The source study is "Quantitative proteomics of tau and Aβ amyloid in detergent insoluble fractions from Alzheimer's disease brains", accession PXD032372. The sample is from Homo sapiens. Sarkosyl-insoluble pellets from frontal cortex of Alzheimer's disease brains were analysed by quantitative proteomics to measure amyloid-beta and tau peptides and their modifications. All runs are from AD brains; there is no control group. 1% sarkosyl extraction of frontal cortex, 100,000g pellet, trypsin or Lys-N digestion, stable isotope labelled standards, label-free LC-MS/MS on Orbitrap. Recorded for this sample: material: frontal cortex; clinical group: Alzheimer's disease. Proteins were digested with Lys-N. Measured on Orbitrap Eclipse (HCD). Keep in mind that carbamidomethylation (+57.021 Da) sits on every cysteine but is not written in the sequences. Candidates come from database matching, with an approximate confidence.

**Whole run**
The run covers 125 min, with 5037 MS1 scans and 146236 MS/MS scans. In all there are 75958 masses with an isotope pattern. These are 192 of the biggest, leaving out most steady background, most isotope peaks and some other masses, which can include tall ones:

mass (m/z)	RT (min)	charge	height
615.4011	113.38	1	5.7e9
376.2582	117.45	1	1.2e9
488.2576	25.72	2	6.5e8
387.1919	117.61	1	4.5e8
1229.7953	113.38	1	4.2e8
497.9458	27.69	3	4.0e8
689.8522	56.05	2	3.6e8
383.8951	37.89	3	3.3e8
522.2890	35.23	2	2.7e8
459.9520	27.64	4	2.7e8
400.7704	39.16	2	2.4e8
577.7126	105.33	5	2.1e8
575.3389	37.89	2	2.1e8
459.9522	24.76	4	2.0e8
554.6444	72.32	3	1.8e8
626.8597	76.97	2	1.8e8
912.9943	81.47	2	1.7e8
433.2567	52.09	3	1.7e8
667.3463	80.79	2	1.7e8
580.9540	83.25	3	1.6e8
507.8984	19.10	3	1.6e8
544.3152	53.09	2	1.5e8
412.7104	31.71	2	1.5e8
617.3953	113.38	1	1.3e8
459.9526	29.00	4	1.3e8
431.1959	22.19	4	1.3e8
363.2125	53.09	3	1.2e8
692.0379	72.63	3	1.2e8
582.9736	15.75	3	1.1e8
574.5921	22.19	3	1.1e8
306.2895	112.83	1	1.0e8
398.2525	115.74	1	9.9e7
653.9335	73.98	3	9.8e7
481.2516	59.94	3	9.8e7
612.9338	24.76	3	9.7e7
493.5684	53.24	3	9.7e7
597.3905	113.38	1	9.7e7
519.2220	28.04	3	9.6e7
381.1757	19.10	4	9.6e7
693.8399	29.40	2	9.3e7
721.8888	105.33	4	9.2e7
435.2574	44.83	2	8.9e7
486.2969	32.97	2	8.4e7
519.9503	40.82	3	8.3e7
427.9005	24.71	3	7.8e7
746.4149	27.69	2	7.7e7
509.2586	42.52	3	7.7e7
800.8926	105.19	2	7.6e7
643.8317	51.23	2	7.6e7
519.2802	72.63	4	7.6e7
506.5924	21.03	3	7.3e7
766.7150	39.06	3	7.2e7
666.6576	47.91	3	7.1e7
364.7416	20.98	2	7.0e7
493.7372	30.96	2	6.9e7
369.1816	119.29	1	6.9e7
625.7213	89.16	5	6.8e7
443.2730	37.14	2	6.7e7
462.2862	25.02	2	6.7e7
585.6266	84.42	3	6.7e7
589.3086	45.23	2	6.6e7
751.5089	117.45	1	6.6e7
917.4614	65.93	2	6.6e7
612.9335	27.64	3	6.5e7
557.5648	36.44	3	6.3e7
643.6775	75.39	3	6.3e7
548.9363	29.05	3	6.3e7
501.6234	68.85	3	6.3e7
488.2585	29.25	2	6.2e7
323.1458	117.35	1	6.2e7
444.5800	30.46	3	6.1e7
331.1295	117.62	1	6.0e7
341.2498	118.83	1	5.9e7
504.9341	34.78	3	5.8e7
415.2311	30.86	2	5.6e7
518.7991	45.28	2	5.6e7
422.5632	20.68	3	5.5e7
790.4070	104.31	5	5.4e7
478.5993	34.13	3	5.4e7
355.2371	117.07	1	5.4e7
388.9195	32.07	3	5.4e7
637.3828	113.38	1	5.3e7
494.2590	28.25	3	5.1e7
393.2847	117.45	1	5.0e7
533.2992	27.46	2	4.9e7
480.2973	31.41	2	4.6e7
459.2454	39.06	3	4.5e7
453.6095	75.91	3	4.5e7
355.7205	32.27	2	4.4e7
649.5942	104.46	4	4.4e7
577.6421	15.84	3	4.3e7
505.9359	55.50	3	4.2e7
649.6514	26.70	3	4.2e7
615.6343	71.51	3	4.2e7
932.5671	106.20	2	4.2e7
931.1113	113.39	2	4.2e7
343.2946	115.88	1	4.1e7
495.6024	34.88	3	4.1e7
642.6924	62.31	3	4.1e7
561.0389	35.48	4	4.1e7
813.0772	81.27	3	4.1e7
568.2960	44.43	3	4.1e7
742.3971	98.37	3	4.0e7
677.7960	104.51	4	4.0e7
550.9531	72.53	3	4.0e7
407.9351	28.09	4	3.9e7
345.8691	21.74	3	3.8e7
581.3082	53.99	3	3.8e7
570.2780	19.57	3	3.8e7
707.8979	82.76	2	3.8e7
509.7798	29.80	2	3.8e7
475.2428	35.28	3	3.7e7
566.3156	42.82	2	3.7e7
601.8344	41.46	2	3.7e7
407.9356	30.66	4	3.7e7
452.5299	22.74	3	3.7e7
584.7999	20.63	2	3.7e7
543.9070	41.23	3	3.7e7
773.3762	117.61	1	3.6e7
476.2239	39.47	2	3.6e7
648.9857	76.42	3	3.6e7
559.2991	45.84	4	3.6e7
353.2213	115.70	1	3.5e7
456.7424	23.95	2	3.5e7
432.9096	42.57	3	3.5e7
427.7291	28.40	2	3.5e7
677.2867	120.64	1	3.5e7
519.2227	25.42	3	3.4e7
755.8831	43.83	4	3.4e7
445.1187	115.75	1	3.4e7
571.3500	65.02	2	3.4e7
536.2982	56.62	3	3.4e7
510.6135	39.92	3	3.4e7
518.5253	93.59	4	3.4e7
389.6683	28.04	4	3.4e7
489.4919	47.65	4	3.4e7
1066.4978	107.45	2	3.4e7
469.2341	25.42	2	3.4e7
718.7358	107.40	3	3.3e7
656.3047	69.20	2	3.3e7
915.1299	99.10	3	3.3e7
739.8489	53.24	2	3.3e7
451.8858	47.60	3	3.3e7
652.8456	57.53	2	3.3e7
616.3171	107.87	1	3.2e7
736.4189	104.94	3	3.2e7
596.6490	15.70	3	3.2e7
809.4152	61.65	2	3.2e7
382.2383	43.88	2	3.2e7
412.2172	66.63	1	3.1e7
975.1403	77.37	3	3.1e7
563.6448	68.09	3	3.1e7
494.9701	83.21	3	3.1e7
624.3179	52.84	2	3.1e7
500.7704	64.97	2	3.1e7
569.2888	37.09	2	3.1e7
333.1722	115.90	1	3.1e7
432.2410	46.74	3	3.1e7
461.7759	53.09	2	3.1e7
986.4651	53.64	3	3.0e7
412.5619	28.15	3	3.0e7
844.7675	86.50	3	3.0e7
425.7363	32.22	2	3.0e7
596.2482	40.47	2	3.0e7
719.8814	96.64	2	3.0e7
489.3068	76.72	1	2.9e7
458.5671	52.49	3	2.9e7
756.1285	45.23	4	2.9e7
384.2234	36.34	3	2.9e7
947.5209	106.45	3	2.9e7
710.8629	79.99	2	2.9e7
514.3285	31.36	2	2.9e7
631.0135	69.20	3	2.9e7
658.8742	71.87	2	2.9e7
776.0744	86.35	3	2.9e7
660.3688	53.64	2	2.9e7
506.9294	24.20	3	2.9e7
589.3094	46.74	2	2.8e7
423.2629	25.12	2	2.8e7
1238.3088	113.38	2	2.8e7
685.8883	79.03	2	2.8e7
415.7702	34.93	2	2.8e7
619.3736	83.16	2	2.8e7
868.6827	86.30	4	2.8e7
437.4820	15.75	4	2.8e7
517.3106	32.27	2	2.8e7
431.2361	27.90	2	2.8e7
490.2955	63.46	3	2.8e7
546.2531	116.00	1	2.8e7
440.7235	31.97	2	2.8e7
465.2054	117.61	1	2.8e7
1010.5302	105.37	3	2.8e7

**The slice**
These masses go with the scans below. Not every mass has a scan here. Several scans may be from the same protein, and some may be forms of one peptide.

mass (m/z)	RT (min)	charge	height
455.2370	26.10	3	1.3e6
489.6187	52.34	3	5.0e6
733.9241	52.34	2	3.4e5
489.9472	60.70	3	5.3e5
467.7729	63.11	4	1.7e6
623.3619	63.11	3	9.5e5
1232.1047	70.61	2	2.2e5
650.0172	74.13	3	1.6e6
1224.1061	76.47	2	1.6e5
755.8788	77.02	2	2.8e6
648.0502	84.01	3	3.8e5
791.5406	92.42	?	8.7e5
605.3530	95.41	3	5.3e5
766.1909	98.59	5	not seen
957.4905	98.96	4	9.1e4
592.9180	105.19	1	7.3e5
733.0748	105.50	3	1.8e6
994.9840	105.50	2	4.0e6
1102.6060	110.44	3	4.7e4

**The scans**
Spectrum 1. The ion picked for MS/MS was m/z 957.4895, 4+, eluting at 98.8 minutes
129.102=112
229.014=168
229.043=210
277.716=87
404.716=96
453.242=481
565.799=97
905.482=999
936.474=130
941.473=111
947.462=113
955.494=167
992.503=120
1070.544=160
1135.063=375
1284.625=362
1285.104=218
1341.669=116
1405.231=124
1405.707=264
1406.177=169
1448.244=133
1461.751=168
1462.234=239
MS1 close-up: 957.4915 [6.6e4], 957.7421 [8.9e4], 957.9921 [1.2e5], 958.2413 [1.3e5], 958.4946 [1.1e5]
Peaks accounted for:
- y7++, 404.72
- y8++, 453.24
- y8, 905.48
- b16++, 992.50
- b18++, 1070.54
- b19++, 1135.06
- b22++, 1284.63
- y13, 1461.75
Sequence: KFSSDRTITEYAREIWGVEPSDLQIPPPNIPRD
Probability correct: 60%

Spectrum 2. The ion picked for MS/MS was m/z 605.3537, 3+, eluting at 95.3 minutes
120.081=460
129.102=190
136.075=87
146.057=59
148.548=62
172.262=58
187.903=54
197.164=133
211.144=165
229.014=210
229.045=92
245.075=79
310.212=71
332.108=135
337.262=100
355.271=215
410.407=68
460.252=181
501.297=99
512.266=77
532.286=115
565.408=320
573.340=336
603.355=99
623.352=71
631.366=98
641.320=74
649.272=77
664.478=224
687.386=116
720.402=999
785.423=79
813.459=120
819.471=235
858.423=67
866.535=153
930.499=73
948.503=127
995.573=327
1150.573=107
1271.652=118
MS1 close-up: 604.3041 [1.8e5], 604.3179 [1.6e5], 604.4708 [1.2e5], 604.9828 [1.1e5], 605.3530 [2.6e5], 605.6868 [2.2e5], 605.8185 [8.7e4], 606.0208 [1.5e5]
Peaks accounted for:
- imm F, 120.08
- LP internal, 211.14
- DE internal, 245.08
- PLV internal, 310.21
- SDE internal, 332.11
- b3-H2O, 337.26
- b3, 355.27
- y4, 460.25
- FIRD internal, 532.29
- b5, 565.41
- y5, 573.34
- b6, 664.48
- y6, 720.40
- b14++, 813.46
- y7, 819.47
- b8, 866.54
- y8-H2O, 930.50
- y8, 948.50
- b9, 995.57
- y10, 1150.57
Sequence: KLLPLVSDEVFIRDVA
Probability correct: 99%

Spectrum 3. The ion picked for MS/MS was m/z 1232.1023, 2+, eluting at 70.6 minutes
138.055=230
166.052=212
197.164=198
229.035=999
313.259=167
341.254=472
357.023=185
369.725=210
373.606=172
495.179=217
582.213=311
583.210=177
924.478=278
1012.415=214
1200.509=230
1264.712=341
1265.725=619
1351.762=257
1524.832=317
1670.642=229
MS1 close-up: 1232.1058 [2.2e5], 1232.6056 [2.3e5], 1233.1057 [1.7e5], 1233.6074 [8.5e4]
Peaks accounted for:
- y1, 166.05
- a3, 313.26
- b3, 341.25
- y5, 495.18
- y6, 582.21
- b12, 1264.71
- b13, 1351.76
Sequence: KVIPAADLSQQISTAGTEASGTGNM[+15.9949]
Probability correct: 90%

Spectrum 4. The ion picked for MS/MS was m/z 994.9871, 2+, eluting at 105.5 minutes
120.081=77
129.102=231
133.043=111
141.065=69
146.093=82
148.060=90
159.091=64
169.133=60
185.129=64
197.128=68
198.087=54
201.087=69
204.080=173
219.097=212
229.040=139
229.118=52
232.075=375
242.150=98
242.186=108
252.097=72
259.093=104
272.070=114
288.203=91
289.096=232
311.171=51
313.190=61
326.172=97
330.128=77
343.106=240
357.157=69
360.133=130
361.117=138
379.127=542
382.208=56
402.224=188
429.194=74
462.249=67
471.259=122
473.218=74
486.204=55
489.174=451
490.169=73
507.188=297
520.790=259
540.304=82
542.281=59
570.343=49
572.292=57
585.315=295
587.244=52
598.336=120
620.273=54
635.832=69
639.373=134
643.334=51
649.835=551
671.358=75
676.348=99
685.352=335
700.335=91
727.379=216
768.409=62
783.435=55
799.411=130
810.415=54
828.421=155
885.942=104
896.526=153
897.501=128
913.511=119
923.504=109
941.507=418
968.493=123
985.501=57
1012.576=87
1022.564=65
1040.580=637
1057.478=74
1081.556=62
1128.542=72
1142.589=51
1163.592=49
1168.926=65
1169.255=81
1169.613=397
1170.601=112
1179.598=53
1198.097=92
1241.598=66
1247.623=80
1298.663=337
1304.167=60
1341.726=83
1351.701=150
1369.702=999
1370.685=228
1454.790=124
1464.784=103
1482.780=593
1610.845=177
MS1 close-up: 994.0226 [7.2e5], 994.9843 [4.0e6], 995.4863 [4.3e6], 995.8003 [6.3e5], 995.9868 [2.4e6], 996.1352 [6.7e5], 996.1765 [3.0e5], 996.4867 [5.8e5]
Peaks accounted for:
- imm C(cam), 133.04
- y1, 148.06
- PV-CO internal, 169.13
- AI internal, 185.13
- PV internal, 197.13
- y2-H2O, 201.09
- CA-CO internal, 204.08
- y2, 219.10
- VE internal, 229.12
- CA internal, 232.08
- IQ internal, 242.15
- b2, 242.19
- EE internal, 259.09
- QC internal, 289.10
- PVE internal, 326.17
- EEA internal, 330.13
- CPV internal, 357.16
- QCA internal, 360.13
- y3-H2O, 361.12
- y3, 379.13
- VEEA internal, 429.19
- b8-H2O++, 462.25
- b8++, 471.26
- AIQC internal, 473.22
- CPVE internal, 486.20
- y4-H2O, 489.17
- y4, 507.19
- b9++, 520.79
- PVETL internal, 540.30
- a5, 570.34
- b10++, 585.32
- b5, 598.34
- y5, 620.27
- PVETLV internal, 639.37
- b11++, 649.84
- b12-H2O++, 676.35
- b12++, 685.35
- b6, 727.38
- b7-H2O, 810.42
- b7, 828.42
- b15++, 885.94
- a8, 913.51
- b8-H2O, 923.50
- b8, 941.51
- b9-H2O, 1022.56
- b9, 1040.58
- b10, 1169.61
- b11, 1298.66
- b12-H2O, 1351.70
- b12, 1369.70
- a13, 1454.79
- b13-H2O, 1464.78
- b13, 1482.78
- b14, 1610.85
Sequence: KICPVETLVEEAIQCAE
Probability correct: 99%

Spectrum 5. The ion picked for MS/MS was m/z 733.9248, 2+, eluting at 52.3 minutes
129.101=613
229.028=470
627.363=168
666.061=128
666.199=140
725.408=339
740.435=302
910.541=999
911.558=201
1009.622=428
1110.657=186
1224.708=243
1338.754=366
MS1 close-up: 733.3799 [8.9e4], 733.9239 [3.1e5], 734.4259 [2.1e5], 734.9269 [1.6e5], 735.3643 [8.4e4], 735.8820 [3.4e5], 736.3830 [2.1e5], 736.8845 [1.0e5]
Peaks accounted for:
- y5, 627.36
- prec-NH3++, 725.41
- y6, 740.44
- y8, 910.54
- y9, 1009.62
- y10, 1110.66
- y11, 1224.71
- y12, 1338.75
Sequence: KNNTVGLIQLNRP
Probability correct: 99%

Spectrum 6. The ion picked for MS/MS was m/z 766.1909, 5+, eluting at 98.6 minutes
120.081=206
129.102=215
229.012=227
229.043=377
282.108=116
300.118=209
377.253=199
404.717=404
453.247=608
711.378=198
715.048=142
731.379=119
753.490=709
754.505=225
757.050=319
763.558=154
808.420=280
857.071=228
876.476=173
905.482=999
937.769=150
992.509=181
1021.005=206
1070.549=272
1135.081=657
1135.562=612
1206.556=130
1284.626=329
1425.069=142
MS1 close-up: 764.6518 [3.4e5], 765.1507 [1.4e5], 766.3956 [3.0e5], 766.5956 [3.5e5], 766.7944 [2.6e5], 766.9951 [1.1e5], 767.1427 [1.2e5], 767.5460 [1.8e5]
Peaks accounted for:
- imm F, 120.08
- PSD-H2O internal, 282.11
- PSD internal, 300.12
- y7++, 404.72
- y8++, 453.25
- y6, 711.38
- y13++, 731.38
- b19+++, 757.05
- y7, 808.42
- y8, 905.48
- b16++, 992.51
- b17++, 1021.01
- b18++, 1070.55
- b19++, 1135.08
- b22++, 1284.63
Sequence: KFSSDRTITEYAREIWGVEPSDLQIPPPNIPRD
Probability correct: 90%

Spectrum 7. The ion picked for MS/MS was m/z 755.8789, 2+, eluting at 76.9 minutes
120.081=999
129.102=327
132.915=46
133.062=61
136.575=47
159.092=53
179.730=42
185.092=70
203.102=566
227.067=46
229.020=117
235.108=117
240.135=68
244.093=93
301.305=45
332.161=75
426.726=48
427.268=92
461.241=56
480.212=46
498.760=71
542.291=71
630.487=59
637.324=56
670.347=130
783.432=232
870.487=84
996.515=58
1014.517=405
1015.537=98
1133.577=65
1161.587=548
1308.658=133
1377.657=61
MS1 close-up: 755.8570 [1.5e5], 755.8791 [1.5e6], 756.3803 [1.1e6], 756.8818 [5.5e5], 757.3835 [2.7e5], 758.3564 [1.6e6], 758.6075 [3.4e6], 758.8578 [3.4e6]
Peaks accounted for:
- imm F, 120.08
- y2-H2O, 185.09
- y2, 203.10
- FS internal, 235.11
- b2-NH3, 240.14
- DQ internal, 244.09
- y3-H2O, 332.16
- b8-H2O++, 426.73
- b4, 427.27
- b10-H2O++, 498.76
- b5, 542.29
- b6, 670.35
- b7, 783.43
- b10-H2O, 996.52
- b10, 1014.52
- b11, 1161.59
- b12, 1308.66
- b13-H2O, 1377.66
Sequence: KQAVDQISSGFFSP
Probability correct: 99%

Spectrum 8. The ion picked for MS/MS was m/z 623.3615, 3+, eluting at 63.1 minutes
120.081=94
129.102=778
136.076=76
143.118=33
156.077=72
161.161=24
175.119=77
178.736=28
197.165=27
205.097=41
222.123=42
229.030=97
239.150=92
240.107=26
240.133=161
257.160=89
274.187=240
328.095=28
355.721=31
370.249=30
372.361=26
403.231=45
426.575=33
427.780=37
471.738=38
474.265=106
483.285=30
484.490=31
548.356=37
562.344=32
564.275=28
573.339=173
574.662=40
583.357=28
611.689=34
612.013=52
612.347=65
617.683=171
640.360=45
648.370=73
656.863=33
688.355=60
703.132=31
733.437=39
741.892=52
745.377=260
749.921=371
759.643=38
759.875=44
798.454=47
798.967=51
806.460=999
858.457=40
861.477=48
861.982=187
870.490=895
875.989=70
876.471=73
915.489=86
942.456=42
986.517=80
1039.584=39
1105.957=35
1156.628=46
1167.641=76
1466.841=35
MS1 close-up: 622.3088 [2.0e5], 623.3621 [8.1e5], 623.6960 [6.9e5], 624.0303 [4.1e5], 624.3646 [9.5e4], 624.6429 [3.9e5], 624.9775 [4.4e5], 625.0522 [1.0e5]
Peaks accounted for:
- b2-H2O++, 120.08
- y1, 175.12
- b2-H2O, 239.15
- b2-NH3, 240.13
- b2, 257.16
- y2, 274.19
- b3, 370.25
- y3, 403.23
- y4, 474.27
- b11++, 562.34
- y5, 573.34
- prec-NH3+++, 617.68
- b13++, 648.37
- y13++, 656.86
- y6, 688.36
- b15++, 733.44
- y7, 745.38
- y15++, 749.92
- y16++, 806.46
- y8, 858.46
- y17-H2O++, 861.48
- y17-NH3++, 861.98
- y17++, 870.49
- y9, 915.49
- y10, 986.52
- y12, 1156.63
Sequence: KQISVRGLAGLGDVAEVR
Probability correct: 99%

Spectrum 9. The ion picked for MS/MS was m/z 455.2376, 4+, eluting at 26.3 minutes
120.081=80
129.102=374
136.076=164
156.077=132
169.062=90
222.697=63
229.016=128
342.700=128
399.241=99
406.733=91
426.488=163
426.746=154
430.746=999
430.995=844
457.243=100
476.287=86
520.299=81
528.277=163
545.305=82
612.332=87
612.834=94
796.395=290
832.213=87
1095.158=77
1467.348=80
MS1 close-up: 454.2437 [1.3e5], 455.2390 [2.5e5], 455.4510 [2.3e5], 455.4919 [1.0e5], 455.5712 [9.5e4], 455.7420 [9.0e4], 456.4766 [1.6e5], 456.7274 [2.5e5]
Peaks accounted for: -
Sequence: no peptide assigned

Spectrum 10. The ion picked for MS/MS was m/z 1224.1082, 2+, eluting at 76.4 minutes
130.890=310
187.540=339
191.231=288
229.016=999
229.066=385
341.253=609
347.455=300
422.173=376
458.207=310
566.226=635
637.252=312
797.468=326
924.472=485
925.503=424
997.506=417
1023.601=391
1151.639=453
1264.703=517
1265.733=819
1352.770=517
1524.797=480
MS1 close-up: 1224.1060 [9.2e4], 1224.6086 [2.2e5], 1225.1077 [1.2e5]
Against scan 3, this peptide measures about 15.99 Da lighter. Recurring here: that scan's b3 and b12. Shifted by that mass: scan 3's y6 to 566.23.
Peaks accounted for:
- b3, 341.25
- y4, 422.17
- y6, 566.23
- y7, 637.25
- b10, 1023.60
- b11, 1151.64
- b12, 1264.70
Sequence: KVIPAADLSQQISTAGTEASGTGNM
Probability correct: 90%

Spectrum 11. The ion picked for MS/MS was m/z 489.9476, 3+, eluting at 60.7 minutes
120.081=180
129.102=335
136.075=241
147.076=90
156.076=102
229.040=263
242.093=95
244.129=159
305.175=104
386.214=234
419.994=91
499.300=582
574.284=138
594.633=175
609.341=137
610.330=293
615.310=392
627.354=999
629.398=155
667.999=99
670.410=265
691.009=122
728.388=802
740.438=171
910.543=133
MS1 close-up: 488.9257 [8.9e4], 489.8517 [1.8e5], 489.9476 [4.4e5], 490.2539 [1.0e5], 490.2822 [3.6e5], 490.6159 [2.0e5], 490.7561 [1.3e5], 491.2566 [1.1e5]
Against scan 5, this peptide measures about 0.99 Da heavier. The peaks in common include that scan's y5, y6 and y8.
Peaks accounted for:
- b2, 244.13
- y3, 386.21
- y4, 499.30
- y5-NH3, 610.33
- b6, 615.31
- y5, 627.35
- b7, 728.39
- y6, 740.44
- y8, 910.54
Sequence: KN[+0.9840]NTVGLIQLNRP
Probability correct: 85%
Could also be: KNN[+0.9840]TVGLIQLNRP, 15%
These differ only in where the modification sits.

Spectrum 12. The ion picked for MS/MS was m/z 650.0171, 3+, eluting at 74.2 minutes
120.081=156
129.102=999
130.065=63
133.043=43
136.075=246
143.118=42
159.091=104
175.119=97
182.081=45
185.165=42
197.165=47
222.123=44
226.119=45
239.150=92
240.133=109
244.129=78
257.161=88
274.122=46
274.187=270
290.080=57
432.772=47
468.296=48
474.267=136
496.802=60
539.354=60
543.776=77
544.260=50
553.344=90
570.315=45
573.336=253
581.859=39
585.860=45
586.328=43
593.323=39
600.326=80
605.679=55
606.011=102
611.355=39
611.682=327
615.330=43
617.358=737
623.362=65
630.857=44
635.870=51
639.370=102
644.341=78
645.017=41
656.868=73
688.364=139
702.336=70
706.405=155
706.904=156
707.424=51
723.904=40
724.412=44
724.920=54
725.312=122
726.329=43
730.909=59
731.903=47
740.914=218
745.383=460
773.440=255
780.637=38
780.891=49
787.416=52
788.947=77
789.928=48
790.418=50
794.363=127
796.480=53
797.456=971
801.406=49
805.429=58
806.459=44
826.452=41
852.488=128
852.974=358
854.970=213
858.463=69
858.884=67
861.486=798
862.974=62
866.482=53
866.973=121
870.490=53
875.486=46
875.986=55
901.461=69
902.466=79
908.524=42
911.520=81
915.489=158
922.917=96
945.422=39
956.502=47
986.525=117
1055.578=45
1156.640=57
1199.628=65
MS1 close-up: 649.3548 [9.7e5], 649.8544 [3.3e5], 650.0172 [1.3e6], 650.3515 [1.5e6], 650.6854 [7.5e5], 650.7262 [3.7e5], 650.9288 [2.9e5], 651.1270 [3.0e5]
Peaks accounted for: -
Sequence: unknown

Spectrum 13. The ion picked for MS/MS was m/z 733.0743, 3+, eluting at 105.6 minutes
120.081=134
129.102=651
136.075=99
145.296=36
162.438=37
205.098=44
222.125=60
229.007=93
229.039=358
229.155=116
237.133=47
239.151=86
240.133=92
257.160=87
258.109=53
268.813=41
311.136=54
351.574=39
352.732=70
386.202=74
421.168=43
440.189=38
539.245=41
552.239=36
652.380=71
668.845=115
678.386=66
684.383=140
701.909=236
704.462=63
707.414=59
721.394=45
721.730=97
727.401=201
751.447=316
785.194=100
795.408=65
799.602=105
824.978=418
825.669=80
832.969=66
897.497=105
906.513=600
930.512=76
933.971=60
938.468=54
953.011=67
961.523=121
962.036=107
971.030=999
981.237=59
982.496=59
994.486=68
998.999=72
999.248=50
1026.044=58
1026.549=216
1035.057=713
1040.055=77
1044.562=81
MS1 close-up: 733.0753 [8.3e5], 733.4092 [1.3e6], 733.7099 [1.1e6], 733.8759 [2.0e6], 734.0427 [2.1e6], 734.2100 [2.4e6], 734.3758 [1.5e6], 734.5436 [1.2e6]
Peaks accounted for:
- b2-H2O++, 120.08
- imm Y, 136.08
- b2-H2O, 239.15
- b2-NH3, 240.13
- b2, 257.16
- QE internal, 258.11
- YF internal, 311.14
- y5++, 352.73
- b3, 386.20
- QEY internal, 421.17
- y11++, 652.38
- y12++, 701.91
- y5, 704.46
- prec-NH3+++, 727.40
- y13++, 751.45
- b6, 795.41
- y14++, 824.98
- y15-H2O++, 897.50
- y15++, 906.51
- y7-NH3, 930.51
- y16-H2O++, 962.04
- y16++, 971.03
- y17-H2O++, 1026.04
- y17-NH3++, 1026.55
- y17++, 1035.06
Sequence: KQEYFVVAATLQDIIRRF
Probability correct: 90%

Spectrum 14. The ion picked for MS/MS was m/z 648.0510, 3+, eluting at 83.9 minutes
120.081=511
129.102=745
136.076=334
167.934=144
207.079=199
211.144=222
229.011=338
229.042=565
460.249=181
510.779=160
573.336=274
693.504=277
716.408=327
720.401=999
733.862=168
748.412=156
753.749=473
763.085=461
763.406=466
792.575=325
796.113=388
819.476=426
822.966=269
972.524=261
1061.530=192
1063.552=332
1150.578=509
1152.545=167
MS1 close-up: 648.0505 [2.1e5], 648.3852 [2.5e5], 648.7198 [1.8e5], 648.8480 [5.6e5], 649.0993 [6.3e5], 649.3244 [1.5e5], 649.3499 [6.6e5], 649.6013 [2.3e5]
Against scan 2, the neutral mass is about 128.09 Da heavier. The peaks in common include scan 2's y4, y5, y6, y7 and y10. Shifted by that mass: scan 2's b5 to 693.50 (b6 here), b6 to 792.58 (b7 here).
Peaks accounted for:
- imm F, 120.08
- b2++, 129.10
- LP internal, 211.14
- y4, 460.25
- y5, 573.34
- b6, 693.50
- y6, 720.40
- b7, 792.58
- y7, 819.48
- y9, 1063.55
- y10, 1150.58
Sequence: KKLLPLVSDEVFIRDVA
Probability correct: 99%

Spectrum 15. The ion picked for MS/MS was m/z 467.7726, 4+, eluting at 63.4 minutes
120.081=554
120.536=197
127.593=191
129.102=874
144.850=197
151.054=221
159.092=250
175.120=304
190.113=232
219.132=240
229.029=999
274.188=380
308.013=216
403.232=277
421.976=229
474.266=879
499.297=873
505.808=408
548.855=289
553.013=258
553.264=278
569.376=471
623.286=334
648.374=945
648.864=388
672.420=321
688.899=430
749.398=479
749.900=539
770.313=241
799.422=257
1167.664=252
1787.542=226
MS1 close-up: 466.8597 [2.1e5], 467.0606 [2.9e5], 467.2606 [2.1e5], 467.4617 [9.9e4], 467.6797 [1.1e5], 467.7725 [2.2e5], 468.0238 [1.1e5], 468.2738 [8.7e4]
The same neutral mass as scan 8, in a different charge state and at about the same time. The peaks in common include scan 8's b13++, y1, y2, y3 and y4.
Peaks accounted for:
- b2-H2O++, 120.08
- y1, 175.12
- y2, 274.19
- y3, 403.23
- y4, 474.27
- b10++, 505.81
- b13++, 648.37
- b14-H2O++, 688.90
Sequence: KQISVRGLAGLGDVAEVR
Probability correct: 90%

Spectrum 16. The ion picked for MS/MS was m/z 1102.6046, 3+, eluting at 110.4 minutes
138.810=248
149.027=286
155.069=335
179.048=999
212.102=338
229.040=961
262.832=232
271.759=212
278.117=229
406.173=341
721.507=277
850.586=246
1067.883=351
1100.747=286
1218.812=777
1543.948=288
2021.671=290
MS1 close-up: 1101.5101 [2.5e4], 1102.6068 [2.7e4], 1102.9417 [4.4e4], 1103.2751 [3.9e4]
Peaks accounted for:
- y1, 179.05
- y2, 278.12
- y4, 406.17
- b7, 721.51
- b12, 1218.81
Sequence: KGLLPLVTILGLPNLPIDFPTSAACQAVAGVC
Probability correct: 60%

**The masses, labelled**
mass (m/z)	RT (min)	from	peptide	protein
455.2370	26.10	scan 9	unassigned	-
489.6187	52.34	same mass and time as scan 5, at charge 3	KNNTVGLIQLNRP	ECHS1
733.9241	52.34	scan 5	KNNTVGLIQLNRP	ECHS1
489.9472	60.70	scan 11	KN[+0.9840]NTVGLIQLNRP (site uncertain)	ECHS1
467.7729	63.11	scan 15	KQISVRGLAGLGDVAEVR	PYGB
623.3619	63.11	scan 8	KQISVRGLAGLGDVAEVR	PYGB
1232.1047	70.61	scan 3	KVIPAADLSQQISTAGTEASGTGNM[+15.9949]	PYGB
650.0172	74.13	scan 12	unassigned	-
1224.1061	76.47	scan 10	KVIPAADLSQQISTAGTEASGTGNM	PYGB
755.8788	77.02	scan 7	KQAVDQISSGFFSP	PYGB
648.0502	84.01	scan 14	KKLLPLVSDEVFIRDVA	PYGB
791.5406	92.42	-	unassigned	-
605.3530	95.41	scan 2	KLLPLVSDEVFIRDVA	PYGB
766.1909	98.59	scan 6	KFSSDRTITEYAREIWGVEPSDLQIPPPNIPRD	PYGB
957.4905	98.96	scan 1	KFSSDRTITEYAREIWGVEPSDLQIPPPNIPRD (uncertain)	PYGB, if the peptide is right
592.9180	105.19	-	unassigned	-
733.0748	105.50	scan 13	KQEYFVVAATLQDIIRRF	PYGB (or a close relative)
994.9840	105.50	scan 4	KICPVETLVEEAIQCAE	ECHS1
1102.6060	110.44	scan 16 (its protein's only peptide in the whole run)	KGLLPLVTILGLPNLPIDFPTSAACQAVAGVC (uncertain)	HUWE1, if the peptide is right (rests on one peptide)

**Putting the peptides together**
- Scans 2, 3, 6, 7, 8, 10, 13, 14 and 15: 7 peptides of Glycogen phosphorylase, brain form (PYGB, P11216). These scans cover residues 12-29, 295-312, 520-536, 656-680, 740-753 and 811-843 of its 843 residues. 1 of the peptides could also come from a close relative. Scan 1 may belong here too.
- Scans 4, 5 and 11: 2 peptides of Enoyl-CoA hydratase, mitochondrial (ECHS1, P30084). These scans cover residues 43-55 and 211-227 of its 290 residues.